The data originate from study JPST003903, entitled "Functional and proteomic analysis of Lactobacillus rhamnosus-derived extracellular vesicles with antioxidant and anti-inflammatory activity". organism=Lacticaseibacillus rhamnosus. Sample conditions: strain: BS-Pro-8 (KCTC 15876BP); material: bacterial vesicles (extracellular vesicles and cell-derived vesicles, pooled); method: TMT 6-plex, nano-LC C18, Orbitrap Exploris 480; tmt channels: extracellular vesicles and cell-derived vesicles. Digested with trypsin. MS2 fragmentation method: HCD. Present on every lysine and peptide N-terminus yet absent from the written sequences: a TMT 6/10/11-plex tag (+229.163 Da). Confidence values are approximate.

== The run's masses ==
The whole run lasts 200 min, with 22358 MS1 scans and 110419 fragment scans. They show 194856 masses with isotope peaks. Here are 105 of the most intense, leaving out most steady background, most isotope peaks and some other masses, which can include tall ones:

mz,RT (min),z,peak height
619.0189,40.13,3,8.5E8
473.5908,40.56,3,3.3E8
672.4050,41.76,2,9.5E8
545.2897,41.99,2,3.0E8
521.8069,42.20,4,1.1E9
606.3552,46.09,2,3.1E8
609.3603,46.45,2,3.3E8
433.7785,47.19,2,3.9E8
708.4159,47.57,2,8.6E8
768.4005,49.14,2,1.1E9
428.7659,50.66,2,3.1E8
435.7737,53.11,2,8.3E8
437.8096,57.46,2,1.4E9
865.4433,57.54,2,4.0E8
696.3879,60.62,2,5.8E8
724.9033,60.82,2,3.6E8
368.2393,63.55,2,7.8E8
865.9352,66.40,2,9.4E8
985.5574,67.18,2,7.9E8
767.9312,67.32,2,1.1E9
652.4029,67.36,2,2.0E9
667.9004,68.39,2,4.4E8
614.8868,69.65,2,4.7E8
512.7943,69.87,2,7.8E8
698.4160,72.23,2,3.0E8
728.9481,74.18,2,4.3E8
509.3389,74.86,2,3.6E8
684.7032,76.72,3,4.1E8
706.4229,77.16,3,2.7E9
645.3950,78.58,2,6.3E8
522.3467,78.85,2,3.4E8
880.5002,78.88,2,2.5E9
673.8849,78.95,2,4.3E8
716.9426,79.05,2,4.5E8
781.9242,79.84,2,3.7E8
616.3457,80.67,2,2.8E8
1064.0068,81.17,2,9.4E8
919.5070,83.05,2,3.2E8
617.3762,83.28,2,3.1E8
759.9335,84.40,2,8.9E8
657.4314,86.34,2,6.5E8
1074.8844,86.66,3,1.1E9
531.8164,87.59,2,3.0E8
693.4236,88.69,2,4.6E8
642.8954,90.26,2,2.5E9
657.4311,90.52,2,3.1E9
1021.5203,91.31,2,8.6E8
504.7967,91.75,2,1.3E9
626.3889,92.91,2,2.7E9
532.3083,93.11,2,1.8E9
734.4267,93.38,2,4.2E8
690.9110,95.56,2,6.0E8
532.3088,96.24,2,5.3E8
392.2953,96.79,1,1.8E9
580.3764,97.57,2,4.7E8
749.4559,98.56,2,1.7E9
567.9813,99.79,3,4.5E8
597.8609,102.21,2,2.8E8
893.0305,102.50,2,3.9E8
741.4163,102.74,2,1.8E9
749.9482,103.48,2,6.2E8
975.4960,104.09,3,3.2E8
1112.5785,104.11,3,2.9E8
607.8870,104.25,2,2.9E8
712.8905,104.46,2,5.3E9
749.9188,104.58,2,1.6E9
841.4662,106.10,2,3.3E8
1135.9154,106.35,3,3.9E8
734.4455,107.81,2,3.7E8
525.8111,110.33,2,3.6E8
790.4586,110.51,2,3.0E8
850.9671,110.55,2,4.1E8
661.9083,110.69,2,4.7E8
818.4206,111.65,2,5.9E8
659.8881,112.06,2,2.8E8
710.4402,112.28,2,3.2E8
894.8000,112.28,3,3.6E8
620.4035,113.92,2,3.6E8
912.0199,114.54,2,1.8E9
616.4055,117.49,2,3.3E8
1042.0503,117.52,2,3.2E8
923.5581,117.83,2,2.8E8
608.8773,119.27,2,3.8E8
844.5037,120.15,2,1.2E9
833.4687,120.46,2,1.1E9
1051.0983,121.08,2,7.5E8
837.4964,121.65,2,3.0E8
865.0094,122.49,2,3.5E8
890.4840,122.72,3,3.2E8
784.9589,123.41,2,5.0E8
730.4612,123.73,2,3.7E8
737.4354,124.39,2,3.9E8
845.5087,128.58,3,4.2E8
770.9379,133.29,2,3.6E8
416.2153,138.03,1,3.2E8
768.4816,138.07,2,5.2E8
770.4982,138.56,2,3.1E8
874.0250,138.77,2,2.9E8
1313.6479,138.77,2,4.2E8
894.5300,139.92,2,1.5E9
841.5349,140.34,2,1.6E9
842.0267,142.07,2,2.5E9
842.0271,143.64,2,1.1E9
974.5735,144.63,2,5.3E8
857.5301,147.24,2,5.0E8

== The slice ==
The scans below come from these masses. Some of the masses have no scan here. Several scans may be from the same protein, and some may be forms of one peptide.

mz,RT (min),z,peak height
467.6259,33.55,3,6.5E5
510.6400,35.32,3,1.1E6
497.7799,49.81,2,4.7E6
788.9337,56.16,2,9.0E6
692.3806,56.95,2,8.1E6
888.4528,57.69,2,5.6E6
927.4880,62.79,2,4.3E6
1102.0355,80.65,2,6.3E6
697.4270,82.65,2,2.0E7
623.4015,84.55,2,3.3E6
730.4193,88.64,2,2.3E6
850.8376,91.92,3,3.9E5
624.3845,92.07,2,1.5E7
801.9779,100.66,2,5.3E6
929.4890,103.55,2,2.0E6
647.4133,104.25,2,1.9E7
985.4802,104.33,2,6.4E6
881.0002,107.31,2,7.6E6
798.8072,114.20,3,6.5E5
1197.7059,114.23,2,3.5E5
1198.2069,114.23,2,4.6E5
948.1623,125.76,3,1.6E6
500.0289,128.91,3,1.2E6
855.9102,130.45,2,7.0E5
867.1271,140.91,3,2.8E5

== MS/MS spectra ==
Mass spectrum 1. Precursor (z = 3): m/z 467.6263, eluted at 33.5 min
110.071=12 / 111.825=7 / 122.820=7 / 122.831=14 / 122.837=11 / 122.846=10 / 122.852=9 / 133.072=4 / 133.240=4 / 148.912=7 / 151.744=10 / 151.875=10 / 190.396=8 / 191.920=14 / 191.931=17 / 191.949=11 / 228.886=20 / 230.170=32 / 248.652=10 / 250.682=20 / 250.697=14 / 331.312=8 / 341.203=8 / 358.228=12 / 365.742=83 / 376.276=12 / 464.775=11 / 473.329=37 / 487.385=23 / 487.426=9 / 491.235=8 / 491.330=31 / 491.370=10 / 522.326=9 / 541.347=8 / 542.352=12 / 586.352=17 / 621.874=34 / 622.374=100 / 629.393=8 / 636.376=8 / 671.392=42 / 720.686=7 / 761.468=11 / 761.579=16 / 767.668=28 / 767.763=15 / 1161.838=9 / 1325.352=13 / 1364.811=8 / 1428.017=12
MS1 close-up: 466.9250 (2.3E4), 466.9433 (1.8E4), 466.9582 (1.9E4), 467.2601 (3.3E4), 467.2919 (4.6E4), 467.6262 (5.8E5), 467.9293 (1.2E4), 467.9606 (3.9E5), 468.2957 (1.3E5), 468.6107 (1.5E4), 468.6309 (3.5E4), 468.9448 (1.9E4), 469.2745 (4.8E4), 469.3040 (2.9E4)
ID: QLAETRPK (0.75); else other (0.25)
Ion assignments:
- 376.276: y1
- 473.329: y2
- 365.742: y4^2
- 522.326: y7^2
- 358.228: b1
- 542.352: b3
- 671.392: b4
- 464.775: b6^2
- 230.170: whole tag

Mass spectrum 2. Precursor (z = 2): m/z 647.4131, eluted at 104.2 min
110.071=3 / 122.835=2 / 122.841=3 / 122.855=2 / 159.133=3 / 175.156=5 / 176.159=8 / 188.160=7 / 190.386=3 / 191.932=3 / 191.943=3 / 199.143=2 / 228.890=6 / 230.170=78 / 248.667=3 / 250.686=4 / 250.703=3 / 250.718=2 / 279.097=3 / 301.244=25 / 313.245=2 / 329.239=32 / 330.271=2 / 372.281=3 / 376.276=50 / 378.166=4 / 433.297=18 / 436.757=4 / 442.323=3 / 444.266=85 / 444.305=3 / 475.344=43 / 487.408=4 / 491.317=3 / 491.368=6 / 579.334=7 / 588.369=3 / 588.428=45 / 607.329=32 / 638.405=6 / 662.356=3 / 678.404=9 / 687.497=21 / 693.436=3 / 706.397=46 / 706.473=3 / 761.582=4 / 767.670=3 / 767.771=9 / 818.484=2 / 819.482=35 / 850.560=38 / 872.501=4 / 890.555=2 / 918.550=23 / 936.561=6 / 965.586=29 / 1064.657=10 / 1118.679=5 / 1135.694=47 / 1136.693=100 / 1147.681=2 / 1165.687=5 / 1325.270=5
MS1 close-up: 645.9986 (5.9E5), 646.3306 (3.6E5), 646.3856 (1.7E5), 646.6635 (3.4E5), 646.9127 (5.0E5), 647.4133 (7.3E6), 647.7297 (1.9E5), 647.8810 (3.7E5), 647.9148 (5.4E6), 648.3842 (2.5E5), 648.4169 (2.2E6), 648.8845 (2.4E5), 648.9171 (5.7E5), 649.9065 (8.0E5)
ID: VDYVIVK (0.99)
Ion assignments:
- 376.276: y1
- 475.344: y2
- 588.428: y3
- 687.497: y4
- 850.560: y5
- 965.586: y6
- 329.239: b1
- 444.266: b2
- 607.329: b3
- 706.397: b4
- 819.482: b5
- 918.550: b6
- 301.244: a1
- 579.334: a3
- 678.404: a4
- 890.555: a6
- 638.405: p-H2O^2
- 279.097: internal DY
- 378.166: internal DYV
- 230.170: whole tag

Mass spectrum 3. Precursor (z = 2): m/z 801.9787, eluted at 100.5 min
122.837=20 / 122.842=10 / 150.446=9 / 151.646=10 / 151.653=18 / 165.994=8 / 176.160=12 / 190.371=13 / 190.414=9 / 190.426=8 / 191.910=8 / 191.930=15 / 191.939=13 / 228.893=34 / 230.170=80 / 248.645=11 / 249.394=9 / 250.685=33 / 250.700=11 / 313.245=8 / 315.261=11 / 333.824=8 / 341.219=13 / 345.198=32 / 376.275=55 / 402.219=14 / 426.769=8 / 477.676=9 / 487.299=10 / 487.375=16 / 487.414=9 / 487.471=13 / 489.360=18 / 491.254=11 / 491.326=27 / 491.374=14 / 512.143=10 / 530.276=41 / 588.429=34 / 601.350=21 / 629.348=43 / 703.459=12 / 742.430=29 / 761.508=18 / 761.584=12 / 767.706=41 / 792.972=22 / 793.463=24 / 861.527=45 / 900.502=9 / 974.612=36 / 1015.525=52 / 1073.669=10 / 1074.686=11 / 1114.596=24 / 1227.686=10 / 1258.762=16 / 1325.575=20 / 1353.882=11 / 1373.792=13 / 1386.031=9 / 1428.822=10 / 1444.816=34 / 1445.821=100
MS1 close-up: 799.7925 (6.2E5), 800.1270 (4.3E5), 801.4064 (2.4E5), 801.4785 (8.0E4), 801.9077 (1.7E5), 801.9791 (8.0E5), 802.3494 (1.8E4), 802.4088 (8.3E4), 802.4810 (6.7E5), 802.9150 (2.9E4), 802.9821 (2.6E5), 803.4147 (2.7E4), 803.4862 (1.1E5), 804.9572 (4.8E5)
ID: DGQVIGTDVLK (0.99)
Ion assignments:
- 376.275: y1
- 489.360: y2
- 588.429: y3
- 703.459: y4
- 861.527: y6
- 974.612: y7
- 1073.669: y8
- 1258.762: y10
- 345.198: b1
- 402.219: b2
- 530.276: b3
- 629.348: b4
- 742.430: b5
- 900.502: b7
- 1015.525: b8
- 1114.596: b9
- 1227.686: b10
- 601.350: a4
- 792.972: p-H2O^2
- 793.463: p-NH3^2
- 341.219: internal QVI
- 230.170: whole tag

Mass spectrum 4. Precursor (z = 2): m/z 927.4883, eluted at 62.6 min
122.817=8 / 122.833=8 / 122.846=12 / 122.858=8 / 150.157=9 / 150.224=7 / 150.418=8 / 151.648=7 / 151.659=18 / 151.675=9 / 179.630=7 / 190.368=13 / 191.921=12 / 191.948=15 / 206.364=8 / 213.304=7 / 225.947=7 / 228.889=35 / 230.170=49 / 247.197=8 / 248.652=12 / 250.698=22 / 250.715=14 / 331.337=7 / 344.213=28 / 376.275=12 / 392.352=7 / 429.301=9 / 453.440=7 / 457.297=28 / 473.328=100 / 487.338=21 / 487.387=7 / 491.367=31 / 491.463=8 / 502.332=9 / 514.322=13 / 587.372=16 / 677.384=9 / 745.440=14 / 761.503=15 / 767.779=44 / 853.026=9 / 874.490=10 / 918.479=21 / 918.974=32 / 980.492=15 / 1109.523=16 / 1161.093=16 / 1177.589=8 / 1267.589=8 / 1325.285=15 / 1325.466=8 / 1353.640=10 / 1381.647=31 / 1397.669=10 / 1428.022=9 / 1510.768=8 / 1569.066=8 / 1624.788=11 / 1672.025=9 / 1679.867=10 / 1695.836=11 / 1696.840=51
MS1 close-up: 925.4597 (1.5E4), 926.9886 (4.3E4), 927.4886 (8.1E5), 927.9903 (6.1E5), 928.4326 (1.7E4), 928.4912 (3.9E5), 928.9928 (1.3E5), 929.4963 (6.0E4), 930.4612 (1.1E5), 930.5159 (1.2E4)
ID: NLGYSSEESANPK (0.99)
Ion assignments:
- 376.275: y1
- 473.328: y2
- 587.372: y3
- 745.440: y5
- 874.490: y6
- 1177.589: y9
- 1397.669: y11
- 1510.768: y12
- 344.213: b1
- 457.297: b2
- 514.322: b3
- 677.384: b4
- 980.492: b7
- 1109.523: b8
- 1267.589: b10
- 1381.647: b11
- 429.301: a2
- 1353.640: a11
- 918.479: p-H2O^2
- 918.974: p-NH3^2
- 230.170: whole tag

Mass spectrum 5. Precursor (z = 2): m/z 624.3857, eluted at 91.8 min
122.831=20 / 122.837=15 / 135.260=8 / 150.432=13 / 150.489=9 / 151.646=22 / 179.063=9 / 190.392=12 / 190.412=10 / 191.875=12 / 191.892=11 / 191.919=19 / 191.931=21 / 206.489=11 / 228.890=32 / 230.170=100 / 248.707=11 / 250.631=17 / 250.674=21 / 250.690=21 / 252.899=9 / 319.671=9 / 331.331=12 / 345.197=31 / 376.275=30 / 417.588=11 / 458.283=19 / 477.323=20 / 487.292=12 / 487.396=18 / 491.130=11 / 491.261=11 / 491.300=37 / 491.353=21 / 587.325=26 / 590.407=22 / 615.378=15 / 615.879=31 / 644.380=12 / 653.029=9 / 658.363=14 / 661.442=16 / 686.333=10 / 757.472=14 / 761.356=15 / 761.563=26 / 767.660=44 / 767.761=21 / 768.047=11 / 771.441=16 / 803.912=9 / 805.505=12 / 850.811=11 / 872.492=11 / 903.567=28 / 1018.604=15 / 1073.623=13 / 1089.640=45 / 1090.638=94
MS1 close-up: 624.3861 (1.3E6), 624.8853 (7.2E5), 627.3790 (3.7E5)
ID: DLEALTK (0.99)
Ion assignments:
- 376.275: y1
- 477.323: y2
- 590.407: y3
- 661.442: y4
- 903.567: y6
- 345.197: b1
- 458.283: b2
- 587.325: b3
- 658.363: b4
- 771.441: b5
- 872.492: b6
- 615.378: p-H2O^2
- 615.879: p-NH3^2
- 230.170: whole tag

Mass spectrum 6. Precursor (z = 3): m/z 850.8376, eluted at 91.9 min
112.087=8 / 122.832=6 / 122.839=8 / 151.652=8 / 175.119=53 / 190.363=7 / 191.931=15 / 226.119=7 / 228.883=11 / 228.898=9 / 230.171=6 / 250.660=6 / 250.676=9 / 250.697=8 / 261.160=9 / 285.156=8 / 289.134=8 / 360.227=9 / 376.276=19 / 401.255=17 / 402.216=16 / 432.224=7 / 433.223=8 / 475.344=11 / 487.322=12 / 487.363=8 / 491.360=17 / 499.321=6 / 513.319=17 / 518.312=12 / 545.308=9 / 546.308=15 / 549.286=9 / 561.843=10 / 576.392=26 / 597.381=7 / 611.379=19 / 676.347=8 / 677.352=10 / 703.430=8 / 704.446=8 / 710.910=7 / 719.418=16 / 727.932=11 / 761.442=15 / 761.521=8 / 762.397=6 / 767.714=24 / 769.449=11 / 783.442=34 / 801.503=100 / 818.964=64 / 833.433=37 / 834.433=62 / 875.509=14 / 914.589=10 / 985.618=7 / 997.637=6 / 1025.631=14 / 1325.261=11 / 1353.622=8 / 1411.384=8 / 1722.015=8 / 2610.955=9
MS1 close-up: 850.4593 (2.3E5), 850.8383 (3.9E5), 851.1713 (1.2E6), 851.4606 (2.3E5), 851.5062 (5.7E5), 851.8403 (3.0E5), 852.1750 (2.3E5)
ID: RVLTTPQPVSEQALPQTVK (0.99)
Ion assignments:
- 376.276: y1
- 475.344: y2
- 576.392: y3
- 704.446: y4
- 801.503: y5
- 401.255: y5^2
- 914.589: y6
- 985.618: y7
- 1025.631: b7
- 513.319: b7^2
- 561.843: b8^2
- 611.379: b9^2
- 719.418: b11^2
- 783.442: b12^2
- 818.964: b13^2
- 875.509: b14^2
- 710.910: b11-NH3^2
- 997.637: a7
- 226.119: internal PQ
- 112.087: imm R-NH3
- 230.171: whole tag

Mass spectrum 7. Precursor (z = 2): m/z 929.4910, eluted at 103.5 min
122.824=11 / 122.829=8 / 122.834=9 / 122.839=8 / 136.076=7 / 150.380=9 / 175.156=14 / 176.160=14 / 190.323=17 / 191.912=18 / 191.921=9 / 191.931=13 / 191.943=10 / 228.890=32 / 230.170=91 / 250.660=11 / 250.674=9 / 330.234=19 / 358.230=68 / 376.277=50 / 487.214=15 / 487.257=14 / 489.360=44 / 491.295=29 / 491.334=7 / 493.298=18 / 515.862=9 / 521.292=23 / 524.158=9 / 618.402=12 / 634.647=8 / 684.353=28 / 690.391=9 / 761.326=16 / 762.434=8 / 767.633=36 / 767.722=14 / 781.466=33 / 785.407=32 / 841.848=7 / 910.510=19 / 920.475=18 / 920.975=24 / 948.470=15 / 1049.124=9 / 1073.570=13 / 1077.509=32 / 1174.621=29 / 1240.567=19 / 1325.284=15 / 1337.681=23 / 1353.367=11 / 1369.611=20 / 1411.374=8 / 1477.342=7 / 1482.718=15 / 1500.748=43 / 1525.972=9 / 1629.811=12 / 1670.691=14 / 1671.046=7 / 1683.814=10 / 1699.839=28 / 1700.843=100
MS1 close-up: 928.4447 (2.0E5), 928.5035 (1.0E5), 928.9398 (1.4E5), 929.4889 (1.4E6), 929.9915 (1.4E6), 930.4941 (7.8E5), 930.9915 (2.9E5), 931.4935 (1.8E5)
ID: QYYTYEYELK (0.99)
Ion assignments:
- 376.277: y1
- 489.360: y2
- 618.402: y3
- 781.466: y4
- 910.510: y5
- 1073.570: y6
- 1174.621: y7
- 1337.681: y8
- 1500.748: y9
- 358.230: b1
- 521.292: b2
- 684.353: b3
- 785.407: b4
- 948.470: b5
- 1077.509: b6
- 1240.567: b7
- 1369.611: b8
- 330.234: a1
- 493.298: a2
- 920.475: p-H2O^2
- 920.975: p-NH3^2
- 136.076: imm Y
- 230.170: whole tag

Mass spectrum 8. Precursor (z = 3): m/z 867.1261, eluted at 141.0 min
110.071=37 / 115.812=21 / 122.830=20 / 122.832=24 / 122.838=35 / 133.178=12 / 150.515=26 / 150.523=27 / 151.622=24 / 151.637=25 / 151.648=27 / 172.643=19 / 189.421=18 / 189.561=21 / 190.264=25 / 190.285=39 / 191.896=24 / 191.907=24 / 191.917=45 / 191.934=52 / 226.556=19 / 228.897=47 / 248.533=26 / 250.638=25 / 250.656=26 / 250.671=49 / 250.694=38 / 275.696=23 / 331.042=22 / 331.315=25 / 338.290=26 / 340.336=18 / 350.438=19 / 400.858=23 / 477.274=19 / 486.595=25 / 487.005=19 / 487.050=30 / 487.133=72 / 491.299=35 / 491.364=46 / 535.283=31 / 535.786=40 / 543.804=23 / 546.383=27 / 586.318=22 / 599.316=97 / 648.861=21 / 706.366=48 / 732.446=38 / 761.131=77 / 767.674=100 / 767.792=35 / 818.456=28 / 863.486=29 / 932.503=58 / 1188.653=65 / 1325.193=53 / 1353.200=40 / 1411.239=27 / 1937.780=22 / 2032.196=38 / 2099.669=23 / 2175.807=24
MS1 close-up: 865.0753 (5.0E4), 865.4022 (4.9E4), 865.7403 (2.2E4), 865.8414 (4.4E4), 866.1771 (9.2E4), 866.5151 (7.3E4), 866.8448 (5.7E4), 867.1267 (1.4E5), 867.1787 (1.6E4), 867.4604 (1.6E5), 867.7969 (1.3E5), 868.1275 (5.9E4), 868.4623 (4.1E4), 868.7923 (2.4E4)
ID: VDNFLNHQVDPDLMADLGK (0.99)
Ion assignments:
- 546.383: y3
- 732.446: y5
- 863.486: y6
- 1188.653: y9
- 818.456: b5
- 932.503: b6
- 535.283: b7^2
- 599.316: b8^2
- 706.366: b10^2
- 586.318: y9-NH3^2
- 110.071: imm H
- 535.786: b7^2 13C

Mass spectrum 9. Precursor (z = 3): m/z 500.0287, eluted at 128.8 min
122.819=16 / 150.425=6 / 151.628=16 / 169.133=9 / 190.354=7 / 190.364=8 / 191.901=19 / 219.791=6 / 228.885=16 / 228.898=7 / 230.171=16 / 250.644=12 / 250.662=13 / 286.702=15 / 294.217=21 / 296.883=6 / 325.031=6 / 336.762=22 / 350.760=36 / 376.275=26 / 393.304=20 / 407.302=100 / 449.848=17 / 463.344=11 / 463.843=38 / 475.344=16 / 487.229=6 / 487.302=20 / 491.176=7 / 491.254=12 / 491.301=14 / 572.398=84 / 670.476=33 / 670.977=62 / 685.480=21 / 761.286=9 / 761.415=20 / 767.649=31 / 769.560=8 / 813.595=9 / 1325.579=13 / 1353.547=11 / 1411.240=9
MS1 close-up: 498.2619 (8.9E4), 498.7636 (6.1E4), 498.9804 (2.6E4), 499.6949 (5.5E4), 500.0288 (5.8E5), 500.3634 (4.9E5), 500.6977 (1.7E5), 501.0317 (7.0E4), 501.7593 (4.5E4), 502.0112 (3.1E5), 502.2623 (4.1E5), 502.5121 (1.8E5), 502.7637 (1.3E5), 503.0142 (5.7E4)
ID: KILLPVK (0.85); else other (0.15)
Ion assignments:
- 376.275: y1
- 475.344: y2
- 572.398: y3
- 286.702: y3^2
- 685.480: y4
- 294.217: b1^2
- 350.760: b2^2
- 813.595: b3
- 407.302: b3^2
- 463.843: b4^2
- 230.171: whole tag

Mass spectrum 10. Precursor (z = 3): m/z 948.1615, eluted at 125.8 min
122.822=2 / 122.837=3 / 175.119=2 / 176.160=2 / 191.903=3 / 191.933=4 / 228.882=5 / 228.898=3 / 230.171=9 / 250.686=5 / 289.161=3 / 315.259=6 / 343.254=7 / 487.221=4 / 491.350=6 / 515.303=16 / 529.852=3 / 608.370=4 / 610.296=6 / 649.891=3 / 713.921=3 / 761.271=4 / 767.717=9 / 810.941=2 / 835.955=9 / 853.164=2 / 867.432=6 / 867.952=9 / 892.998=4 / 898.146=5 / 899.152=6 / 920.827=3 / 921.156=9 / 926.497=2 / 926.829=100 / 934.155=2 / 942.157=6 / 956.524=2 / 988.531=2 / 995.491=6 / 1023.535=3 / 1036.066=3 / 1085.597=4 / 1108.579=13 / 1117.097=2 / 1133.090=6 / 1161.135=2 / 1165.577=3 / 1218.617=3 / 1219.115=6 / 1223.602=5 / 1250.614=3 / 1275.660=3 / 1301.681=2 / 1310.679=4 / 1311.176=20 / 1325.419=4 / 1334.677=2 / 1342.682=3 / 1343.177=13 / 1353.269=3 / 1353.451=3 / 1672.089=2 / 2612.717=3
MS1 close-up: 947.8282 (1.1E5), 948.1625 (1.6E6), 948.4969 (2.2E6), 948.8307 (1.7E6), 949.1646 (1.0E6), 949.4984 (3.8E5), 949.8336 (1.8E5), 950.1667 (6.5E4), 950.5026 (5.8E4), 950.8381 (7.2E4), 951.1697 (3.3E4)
ID: IGDTLKEM(+15.99)QEDLQSAVSYAGGR (0.90)
Ion assignments:
- 175.119: y1
- 289.161: y3
- 610.296: y6
- 867.432: y9
- 995.491: y10
- 1108.579: y11
- 1223.602: y12
- 1250.614: y21^2
- 343.254: b1
- 515.303: b3
- 608.370: b7^2
- 867.952: b11^2
- 988.531: b13^2
- 1117.097: b16^2
- 1334.677: b21^2
- 1218.617: y21-CH4SO^2
- 1023.535: b14-NH3^2
- 315.259: a1
- 926.829: p-CH4SO^3
- 942.157: p-H2O^3
- 230.171: whole tag
- 1219.115: y21-CH4SO^2 13C

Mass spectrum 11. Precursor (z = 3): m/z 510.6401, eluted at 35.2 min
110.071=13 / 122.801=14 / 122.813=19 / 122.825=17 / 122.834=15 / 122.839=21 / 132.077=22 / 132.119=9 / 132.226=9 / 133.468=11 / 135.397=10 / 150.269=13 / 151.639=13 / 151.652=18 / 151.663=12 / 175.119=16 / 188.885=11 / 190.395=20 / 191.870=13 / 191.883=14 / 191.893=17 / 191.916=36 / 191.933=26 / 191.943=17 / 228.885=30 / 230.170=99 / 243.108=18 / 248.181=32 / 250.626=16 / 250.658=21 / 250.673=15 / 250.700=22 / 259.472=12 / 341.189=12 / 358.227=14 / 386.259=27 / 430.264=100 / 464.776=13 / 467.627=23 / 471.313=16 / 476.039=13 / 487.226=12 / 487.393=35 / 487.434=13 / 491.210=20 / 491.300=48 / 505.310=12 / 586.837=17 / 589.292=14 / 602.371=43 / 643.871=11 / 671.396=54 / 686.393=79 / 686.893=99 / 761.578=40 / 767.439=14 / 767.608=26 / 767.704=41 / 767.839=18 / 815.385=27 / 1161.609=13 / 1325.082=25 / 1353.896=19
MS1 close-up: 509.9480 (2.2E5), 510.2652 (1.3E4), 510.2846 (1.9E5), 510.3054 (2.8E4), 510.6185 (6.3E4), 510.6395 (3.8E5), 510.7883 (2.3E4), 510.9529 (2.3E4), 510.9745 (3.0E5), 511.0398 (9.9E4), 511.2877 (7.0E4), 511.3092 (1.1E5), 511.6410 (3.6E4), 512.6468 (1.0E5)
ID: QLAETRPKE (0.95)
Ion assignments:
- 505.310: y2
- 602.371: y3
- 430.264: y5^2
- 586.837: y8^2
- 358.227: b1
- 471.313: b2
- 671.396: b4
- 464.776: b6^2
- 230.170: whole tag

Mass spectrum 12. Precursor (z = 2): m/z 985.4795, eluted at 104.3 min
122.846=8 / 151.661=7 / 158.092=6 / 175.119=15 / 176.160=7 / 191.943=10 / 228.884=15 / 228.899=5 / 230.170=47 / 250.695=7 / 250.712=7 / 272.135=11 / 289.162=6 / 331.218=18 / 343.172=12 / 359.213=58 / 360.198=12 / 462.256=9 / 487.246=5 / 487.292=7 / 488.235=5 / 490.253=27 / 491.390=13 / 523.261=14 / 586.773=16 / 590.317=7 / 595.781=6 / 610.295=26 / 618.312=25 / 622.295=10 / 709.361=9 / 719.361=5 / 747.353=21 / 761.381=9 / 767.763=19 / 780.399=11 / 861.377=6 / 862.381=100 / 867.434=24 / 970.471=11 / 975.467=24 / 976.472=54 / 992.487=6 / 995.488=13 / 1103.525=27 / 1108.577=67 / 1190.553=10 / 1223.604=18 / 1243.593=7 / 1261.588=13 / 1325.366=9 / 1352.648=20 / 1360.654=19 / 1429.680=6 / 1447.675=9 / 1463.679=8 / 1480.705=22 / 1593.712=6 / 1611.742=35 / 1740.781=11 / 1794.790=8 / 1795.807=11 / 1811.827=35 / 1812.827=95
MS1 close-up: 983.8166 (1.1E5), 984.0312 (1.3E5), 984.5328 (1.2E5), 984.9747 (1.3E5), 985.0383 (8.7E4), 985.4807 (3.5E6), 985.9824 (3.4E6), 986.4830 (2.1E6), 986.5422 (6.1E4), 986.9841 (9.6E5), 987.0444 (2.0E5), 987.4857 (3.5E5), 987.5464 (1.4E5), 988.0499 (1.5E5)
Against scan 10, this peptide measures about 872.52 Da lighter. The peaks in common include scan 10's y1, y3, y6, y9, y10, y11 and y12.
ID: EMQEDLQSAVSYAGGR (0.99)
Ion assignments:
- 175.119: y1
- 289.162: y3
- 360.198: y4
- 523.261: y5
- 610.295: y6
- 709.361: y7
- 780.399: y8
- 867.434: y9
- 995.488: y10
- 1108.577: y11
- 1223.604: y12
- 1352.648: y13
- 1480.705: y14
- 1611.742: y15
- 359.213: b1
- 490.253: b2
- 618.312: b3
- 747.353: b4
- 862.381: b5
- 975.467: b6
- 1103.525: b7
- 1190.553: b8
- 1261.588: b9
- 1360.654: b10
- 158.092: y1-NH3
- 272.135: y3-NH3
- 343.172: y4-NH3
- 1463.679: y14-NH3
- 1243.593: b9-H2O
- 1429.680: b11-H2O
- 1593.712: b12-NH3
- 331.218: a1
- 462.256: a2
- 590.317: a3
- 719.361: a4
- 976.472: p-H2O^2
- 230.170: whole tag

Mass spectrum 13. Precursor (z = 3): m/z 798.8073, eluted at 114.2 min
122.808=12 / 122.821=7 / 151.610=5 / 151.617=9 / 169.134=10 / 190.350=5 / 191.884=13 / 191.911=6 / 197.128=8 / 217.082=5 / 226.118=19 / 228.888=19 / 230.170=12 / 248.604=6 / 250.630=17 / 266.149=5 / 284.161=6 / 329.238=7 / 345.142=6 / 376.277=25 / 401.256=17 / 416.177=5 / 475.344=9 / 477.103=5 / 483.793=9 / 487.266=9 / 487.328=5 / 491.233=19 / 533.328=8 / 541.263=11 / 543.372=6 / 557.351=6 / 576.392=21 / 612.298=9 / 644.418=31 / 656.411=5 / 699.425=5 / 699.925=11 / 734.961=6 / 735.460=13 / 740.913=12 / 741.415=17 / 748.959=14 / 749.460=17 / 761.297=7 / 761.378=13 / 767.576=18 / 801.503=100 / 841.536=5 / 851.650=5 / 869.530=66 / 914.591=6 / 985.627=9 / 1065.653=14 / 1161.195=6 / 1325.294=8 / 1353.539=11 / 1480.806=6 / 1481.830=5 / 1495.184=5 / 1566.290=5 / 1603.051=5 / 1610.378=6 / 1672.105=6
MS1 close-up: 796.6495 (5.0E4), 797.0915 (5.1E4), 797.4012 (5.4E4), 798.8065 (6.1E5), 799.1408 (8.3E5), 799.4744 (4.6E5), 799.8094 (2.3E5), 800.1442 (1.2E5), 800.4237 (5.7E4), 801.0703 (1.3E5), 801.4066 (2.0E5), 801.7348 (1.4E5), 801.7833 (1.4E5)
Against scan 6, this peptide measures about 156.09 Da lighter. Recurring here: that scan's y1, y2, y3, y5, y5^2, y6 and y7. Moved by the same mass: scan 6's b7 to 869.530 (b6 here).
ID: VLTTPQPVSEQALPQTVK (0.99)
Ion assignments:
- 376.277: y1
- 475.344: y2
- 576.392: y3
- 801.503: y5
- 401.256: y5^2
- 914.591: y6
- 985.627: y7
- 557.351: y8^2
- 329.238: b1
- 543.372: b3
- 644.418: b4
- 869.530: b6
- 1065.653: b8
- 841.536: a6
- 169.134: internal PV-CO
- 197.128: internal PV
- 217.082: internal SE
- 226.118: internal PQ
- 266.149: internal PVS-H2O
- 284.161: internal PVS
- 345.142: internal SEQ
- 416.177: internal SEQA
- 541.263: internal PVSEQ
- 612.298: internal PVSEQA
- 230.170: whole tag

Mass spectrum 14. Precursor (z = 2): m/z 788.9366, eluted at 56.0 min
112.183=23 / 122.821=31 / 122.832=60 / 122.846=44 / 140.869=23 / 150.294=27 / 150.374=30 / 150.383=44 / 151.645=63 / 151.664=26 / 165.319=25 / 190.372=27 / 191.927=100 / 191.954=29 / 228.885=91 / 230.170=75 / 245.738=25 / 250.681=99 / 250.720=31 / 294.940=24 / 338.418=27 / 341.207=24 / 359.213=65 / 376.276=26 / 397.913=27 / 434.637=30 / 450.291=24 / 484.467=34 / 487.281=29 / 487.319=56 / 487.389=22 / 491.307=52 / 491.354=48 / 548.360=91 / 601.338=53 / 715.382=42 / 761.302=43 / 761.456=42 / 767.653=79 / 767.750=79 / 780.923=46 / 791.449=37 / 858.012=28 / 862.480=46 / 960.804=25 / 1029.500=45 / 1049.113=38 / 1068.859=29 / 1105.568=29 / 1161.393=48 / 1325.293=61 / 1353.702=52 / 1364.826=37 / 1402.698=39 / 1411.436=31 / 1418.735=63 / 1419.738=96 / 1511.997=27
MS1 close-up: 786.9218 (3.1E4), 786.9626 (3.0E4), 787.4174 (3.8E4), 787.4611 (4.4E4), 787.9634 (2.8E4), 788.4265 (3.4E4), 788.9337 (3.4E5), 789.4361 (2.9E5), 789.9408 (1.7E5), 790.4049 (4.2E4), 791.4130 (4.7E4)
ID: ELENAGADATK (0.99)
Ion assignments:
- 376.276: y1
- 548.360: y3
- 791.449: y6
- 862.480: y7
- 1105.568: y9
- 359.213: b1
- 601.338: b3
- 715.382: b4
- 1029.500: b8
- 230.170: whole tag

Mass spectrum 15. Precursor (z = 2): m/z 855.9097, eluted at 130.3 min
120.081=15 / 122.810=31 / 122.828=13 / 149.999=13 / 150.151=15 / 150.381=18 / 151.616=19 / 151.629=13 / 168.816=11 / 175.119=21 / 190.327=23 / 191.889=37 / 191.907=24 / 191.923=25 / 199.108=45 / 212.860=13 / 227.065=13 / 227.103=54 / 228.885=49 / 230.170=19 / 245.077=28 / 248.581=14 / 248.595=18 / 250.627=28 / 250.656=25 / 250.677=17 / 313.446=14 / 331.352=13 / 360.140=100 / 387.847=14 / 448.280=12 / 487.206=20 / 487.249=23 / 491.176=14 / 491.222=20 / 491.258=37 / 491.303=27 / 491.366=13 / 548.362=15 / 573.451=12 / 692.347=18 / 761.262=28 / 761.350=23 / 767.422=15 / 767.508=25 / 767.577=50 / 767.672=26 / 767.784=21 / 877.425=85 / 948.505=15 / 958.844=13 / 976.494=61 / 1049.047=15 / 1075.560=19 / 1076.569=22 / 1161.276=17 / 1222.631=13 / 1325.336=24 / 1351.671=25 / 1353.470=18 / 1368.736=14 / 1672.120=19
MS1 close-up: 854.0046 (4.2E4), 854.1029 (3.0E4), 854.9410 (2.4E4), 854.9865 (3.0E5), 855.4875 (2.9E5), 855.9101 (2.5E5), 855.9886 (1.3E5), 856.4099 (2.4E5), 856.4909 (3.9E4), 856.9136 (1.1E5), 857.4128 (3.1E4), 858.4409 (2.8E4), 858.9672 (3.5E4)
ID: AFEDGQVVFEPED (0.90)
Ion assignments:
- 360.140: y3
- 448.280: b2
- 692.347: b4
- 877.425: b6
- 976.494: b7
- 1075.560: b8
- 1222.631: b9
- 1351.671: b10
- 245.077: y2-H2O
- 948.505: a7
- 120.081: imm F
- 230.170: whole tag
- 1076.569: b8 13C

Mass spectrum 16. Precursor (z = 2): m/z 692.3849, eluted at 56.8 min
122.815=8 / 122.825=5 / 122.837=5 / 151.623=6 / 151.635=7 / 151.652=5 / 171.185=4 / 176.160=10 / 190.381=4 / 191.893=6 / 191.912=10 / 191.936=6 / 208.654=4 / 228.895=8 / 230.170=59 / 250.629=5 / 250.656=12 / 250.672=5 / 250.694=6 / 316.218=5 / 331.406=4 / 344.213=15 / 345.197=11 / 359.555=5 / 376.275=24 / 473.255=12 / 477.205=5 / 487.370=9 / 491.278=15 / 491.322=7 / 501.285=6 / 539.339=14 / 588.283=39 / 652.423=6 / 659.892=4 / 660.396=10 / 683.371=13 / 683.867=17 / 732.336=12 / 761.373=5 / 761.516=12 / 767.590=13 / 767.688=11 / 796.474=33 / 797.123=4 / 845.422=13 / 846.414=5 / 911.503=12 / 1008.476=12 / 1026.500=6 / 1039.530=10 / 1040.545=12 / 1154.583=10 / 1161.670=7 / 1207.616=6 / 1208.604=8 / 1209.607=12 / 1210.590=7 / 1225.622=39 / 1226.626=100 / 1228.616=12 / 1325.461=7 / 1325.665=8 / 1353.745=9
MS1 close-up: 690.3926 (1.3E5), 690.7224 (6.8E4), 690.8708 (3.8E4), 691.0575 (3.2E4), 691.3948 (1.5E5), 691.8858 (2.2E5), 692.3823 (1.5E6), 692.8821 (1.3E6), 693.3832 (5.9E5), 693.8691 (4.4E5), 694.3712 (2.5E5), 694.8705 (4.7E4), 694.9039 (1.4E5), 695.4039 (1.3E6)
ID: NEDGSLYK (0.90)
Ion assignments:
- 376.275: y1
- 539.339: y2
- 652.423: y3
- 796.474: y5
- 911.503: y6
- 1040.545: y7
- 344.213: b1
- 473.255: b2
- 588.283: b3
- 732.336: b5
- 845.422: b6
- 1008.476: b7
- 316.218: a1
- 683.371: p-H2O^2
- 683.867: p-NH3^2
- 230.170: whole tag

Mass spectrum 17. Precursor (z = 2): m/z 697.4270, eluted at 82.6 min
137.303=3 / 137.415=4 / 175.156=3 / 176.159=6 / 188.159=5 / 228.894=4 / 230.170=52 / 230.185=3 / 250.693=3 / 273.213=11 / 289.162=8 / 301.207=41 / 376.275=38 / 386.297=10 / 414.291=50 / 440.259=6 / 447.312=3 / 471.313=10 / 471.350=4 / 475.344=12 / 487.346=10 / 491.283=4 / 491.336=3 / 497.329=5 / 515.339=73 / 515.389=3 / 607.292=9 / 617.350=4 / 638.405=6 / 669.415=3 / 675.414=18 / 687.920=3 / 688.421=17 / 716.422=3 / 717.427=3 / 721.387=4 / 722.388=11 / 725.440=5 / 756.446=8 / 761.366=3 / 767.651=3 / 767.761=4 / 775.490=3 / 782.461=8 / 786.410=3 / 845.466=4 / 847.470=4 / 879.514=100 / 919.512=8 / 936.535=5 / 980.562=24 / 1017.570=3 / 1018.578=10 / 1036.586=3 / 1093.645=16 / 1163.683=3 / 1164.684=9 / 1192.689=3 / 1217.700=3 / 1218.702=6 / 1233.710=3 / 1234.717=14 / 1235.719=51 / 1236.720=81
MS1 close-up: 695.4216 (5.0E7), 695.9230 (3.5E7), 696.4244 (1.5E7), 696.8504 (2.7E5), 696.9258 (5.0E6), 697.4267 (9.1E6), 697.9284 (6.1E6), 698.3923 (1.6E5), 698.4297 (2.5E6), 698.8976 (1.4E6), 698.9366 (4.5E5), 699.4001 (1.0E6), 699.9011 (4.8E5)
ID: ALTPGSYVK (0.99)
Ion assignments:
- 376.275: y1
- 475.344: y2
- 638.405: y3
- 725.440: y4
- 782.461: y5
- 879.514: y6
- 440.259: y6^2
- 980.562: y7
- 1093.645: y8
- 301.207: b1
- 414.291: b2
- 515.339: b3
- 669.415: b5
- 756.446: b6
- 919.512: b7
- 1018.578: b8
- 497.329: b3-H2O
- 273.213: a1
- 386.297: a2
- 487.346: a3
- 688.421: p-H2O^2
- 230.170: whole tag

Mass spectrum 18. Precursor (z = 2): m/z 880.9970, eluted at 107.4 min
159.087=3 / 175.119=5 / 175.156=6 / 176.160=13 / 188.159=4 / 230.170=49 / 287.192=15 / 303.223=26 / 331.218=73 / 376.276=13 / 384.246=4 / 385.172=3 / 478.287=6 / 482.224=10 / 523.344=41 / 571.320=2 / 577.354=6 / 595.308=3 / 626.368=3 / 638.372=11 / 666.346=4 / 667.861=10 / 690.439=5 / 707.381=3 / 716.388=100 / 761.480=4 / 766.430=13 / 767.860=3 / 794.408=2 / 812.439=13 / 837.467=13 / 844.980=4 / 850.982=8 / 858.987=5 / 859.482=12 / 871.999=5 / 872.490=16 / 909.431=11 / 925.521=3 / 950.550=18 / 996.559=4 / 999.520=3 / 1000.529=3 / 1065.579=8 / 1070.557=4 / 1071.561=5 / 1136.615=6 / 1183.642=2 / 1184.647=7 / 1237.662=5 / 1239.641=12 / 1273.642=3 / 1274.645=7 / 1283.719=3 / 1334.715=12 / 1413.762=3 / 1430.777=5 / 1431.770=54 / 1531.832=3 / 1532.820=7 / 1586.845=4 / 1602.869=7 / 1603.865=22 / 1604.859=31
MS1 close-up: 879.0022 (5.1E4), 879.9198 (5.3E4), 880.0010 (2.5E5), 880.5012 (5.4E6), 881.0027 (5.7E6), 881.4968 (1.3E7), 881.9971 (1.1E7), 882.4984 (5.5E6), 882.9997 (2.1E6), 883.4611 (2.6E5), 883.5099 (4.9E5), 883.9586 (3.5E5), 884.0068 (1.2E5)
ID: TFVIAGNVGTPEAVR via the M+1 peak (0.99)
Ion assignments:
- 175.119: y1
- 571.320: y5
- 999.520: y10
- 1070.557: y11
- 1183.642: y12
- 331.218: b1
- 478.287: b2
- 577.354: b3
- 690.439: b4
- 761.480: b5
- 303.223: a1
- 230.170: whole tag
- 1000.529: y10 13C
- 1071.561: y11 13C
- 1184.647: y12 13C

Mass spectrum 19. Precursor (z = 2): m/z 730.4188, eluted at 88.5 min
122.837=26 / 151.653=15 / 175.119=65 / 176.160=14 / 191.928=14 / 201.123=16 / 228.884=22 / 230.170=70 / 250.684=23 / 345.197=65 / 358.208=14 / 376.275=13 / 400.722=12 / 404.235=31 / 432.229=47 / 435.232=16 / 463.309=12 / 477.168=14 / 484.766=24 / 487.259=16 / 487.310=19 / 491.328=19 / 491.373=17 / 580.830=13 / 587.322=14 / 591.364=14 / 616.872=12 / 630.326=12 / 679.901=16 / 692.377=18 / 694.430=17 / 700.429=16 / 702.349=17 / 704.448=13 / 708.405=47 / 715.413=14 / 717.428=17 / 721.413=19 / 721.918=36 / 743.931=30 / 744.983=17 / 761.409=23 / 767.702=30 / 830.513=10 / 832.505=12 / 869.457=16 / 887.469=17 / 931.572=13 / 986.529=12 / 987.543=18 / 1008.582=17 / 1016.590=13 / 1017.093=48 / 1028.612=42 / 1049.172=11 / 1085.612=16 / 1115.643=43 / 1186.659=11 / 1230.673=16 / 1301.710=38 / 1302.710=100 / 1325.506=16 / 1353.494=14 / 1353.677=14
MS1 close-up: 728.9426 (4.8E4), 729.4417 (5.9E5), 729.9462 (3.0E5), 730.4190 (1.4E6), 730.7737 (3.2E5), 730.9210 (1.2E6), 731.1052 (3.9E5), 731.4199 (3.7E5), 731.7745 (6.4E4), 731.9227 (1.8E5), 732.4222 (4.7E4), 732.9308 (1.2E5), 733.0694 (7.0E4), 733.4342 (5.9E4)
ID: DSPTLGSVVTVR (0.99)
Ion assignments:
- 175.119: y1
- 717.428: y7
- 830.513: y8
- 931.572: y9
- 1028.612: y10
- 1115.643: y11
- 345.197: b1
- 432.229: b2
- 630.326: b4
- 887.469: b7
- 986.529: b8
- 1085.612: b9
- 1186.659: b10
- 358.208: y3-NH3
- 869.457: b7-H2O
- 404.235: a2
- 721.413: p-H2O^2
- 721.918: p-NH3^2
- 230.170: whole tag
Another precursor seems to contribute: IEDDKTVVQIQSK, 3+, precursor 730.77. Ions: y1 376.275, y2 463.309, b3 587.322, y3 591.364, b4 702.349, y4 704.448, y5 832.505

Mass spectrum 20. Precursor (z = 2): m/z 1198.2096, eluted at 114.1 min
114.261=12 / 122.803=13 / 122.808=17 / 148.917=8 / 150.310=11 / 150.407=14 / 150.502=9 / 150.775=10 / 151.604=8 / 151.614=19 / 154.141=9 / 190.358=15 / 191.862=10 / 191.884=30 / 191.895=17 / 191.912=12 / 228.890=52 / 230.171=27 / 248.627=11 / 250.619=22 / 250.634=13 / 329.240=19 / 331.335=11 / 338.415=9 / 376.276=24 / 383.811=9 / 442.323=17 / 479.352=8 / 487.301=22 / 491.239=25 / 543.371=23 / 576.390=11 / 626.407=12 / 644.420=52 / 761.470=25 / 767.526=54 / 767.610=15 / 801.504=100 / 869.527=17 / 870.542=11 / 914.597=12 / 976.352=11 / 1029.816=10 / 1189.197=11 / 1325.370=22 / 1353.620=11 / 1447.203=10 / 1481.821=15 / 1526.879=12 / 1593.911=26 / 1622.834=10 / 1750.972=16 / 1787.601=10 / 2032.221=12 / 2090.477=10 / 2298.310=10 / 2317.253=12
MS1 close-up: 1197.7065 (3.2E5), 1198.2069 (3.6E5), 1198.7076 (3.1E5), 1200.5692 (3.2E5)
ID: VLTTPQPVSEQALPQTVK via the M+1 peak (0.98)
Ion assignments:
- 376.276: y1
- 576.390: y3
- 801.504: y5
- 914.597: y6
- 1750.972: y14
- 329.240: b1
- 442.323: b2
- 543.371: b3
- 644.420: b4
- 869.527: b6
- 1593.911: b13
- 626.407: b4-H2O
- 1189.197: p-NH3^2
- 230.171: whole tag

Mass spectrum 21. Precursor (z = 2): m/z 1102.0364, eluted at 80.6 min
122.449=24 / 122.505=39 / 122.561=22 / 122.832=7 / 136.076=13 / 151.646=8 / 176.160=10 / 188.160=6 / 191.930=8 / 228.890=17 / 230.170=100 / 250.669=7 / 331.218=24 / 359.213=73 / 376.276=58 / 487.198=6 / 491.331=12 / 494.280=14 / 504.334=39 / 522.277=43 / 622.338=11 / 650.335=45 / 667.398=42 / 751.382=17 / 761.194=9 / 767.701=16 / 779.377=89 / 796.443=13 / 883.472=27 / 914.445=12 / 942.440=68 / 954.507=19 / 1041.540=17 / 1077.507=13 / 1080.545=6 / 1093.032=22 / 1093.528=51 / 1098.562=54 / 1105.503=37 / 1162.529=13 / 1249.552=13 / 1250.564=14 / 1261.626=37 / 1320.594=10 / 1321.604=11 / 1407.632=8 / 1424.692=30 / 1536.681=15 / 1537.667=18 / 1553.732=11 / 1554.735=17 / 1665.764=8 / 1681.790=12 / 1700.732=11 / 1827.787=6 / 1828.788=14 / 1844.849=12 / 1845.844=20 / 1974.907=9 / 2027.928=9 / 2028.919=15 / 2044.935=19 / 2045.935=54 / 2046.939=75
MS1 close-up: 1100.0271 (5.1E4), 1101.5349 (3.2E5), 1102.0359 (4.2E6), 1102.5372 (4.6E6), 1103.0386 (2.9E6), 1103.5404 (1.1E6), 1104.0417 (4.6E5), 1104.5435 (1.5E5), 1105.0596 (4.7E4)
ID: EYQEYYGSASEYQK (0.99)
Ion assignments:
- 376.276: y1
- 504.334: y2
- 667.398: y3
- 796.443: y4
- 883.472: y5
- 954.507: y6
- 1041.540: y7
- 1098.562: y8
- 1261.626: y9
- 1424.692: y10
- 1553.732: y11
- 1681.790: y12
- 1844.849: y13
- 359.213: b1
- 522.277: b2
- 650.335: b3
- 779.377: b4
- 942.440: b5
- 1105.503: b6
- 1162.529: b7
- 1249.552: b8
- 1320.594: b9
- 1407.632: b10
- 1536.681: b11
- 1827.787: b13
- 1080.545: y8-H2O
- 331.218: a1
- 494.280: a2
- 622.338: a3
- 751.382: a4
- 914.445: a5
- 1077.507: a6
- 1093.032: p-H2O^2
- 1093.528: p-NH3^2
- 136.076: imm Y
- 230.170: whole tag
- 1250.564: b8 13C
- 1321.604: b9 13C
- 1554.735: y11 13C
- 1845.844: y13 13C

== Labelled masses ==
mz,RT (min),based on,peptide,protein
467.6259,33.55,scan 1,QLAETRPK (uncertain),"dTDP-4-keto-6-deoxy-D-glucose epimerase (A0AAP7KMB3), if the peptide is right"
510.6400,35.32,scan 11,QLAETRPKE,dTDP-4-keto-6-deoxy-D-glucose epimerase (A0AAP7KMB3)
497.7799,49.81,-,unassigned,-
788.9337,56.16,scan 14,ELENAGADATK,guaC
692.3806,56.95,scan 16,NEDGSLYK,DUF1093 domain-containing protein (A0A508Z806)
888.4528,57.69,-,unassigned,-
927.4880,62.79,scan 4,NLGYSSEESANPK,DUF1093 domain-containing protein (A0A508Z806)
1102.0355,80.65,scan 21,EYQEYYGSASEYQK,guaC
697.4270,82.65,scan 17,ALTPGSYVK,DUF1093 domain-containing protein (A0A508Z806)
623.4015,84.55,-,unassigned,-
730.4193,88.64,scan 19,DSPTLGSVVTVR,dTDP-4-keto-6-deoxy-D-glucose epimerase (A0AAP7KMB3)
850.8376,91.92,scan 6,RVLTTPQPVSEQALPQTVK,DUF1093 domain-containing protein (A0A508Z806)
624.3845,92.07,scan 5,DLEALTK,guaC
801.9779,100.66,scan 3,DGQVIGTDVLK,xpt
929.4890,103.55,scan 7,QYYTYEYELK,DUF1093 domain-containing protein (A0A508Z806)
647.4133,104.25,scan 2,VDYVIVK,guaC
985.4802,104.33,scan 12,EMQEDLQSAVSYAGGR,guaC
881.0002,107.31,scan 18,TFVIAGNVGTPEAVR via the M+1 peak,guaC
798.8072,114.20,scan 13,VLTTPQPVSEQALPQTVK,DUF1093 domain-containing protein (A0A508Z806)
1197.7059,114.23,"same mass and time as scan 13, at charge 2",VLTTPQPVSEQALPQTVK,DUF1093 domain-containing protein (A0A508Z806)
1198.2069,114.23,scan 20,VLTTPQPVSEQALPQTVK via the M+1 peak,DUF1093 domain-containing protein (A0A508Z806)
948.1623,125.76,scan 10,IGDTLKEM(+15.99)QEDLQSAVSYAGGR,guaC
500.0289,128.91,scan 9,KILLPVK,guaC
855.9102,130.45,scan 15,AFEDGQVVFEPED,xpt
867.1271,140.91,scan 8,VDNFLNHQVDPDLMADLGK,xpt

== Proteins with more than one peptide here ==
- Scans 2, 5, 9, 10, 12, 14, 18 and 21: 8 peptides of GMP reductase (guaC, A0AAP8J3A5). These scans cover residues 144-169, 253-266, 276-282 and 285-320 of its 329 residues.
- Scans 3, 8 and 15: 3 peptides of Xanthine phosphoribosyltransferase (xpt, A0AAP8J3Y0). These scans cover residues 23-52 and 192-204 of its 204 residues.
- Scans 4, 6, 7, 13, 16, 17 and 20: 6 peptides of DUF1093 domain-containing protein (E6L36_06945, A0A508Z806). These scans cover residues 47-54, 59-68, 78-99 and 106-124 of its 128 residues.
- Scans 11 and 19: 2 peptides of dTDP-4-keto-6-deoxy-D-glucose epimerase (CYJ91_05945, A0AAP7KMB3). These scans cover residues 95-106 and 188-196 of its 196 residues. Scan 1 may belong here too.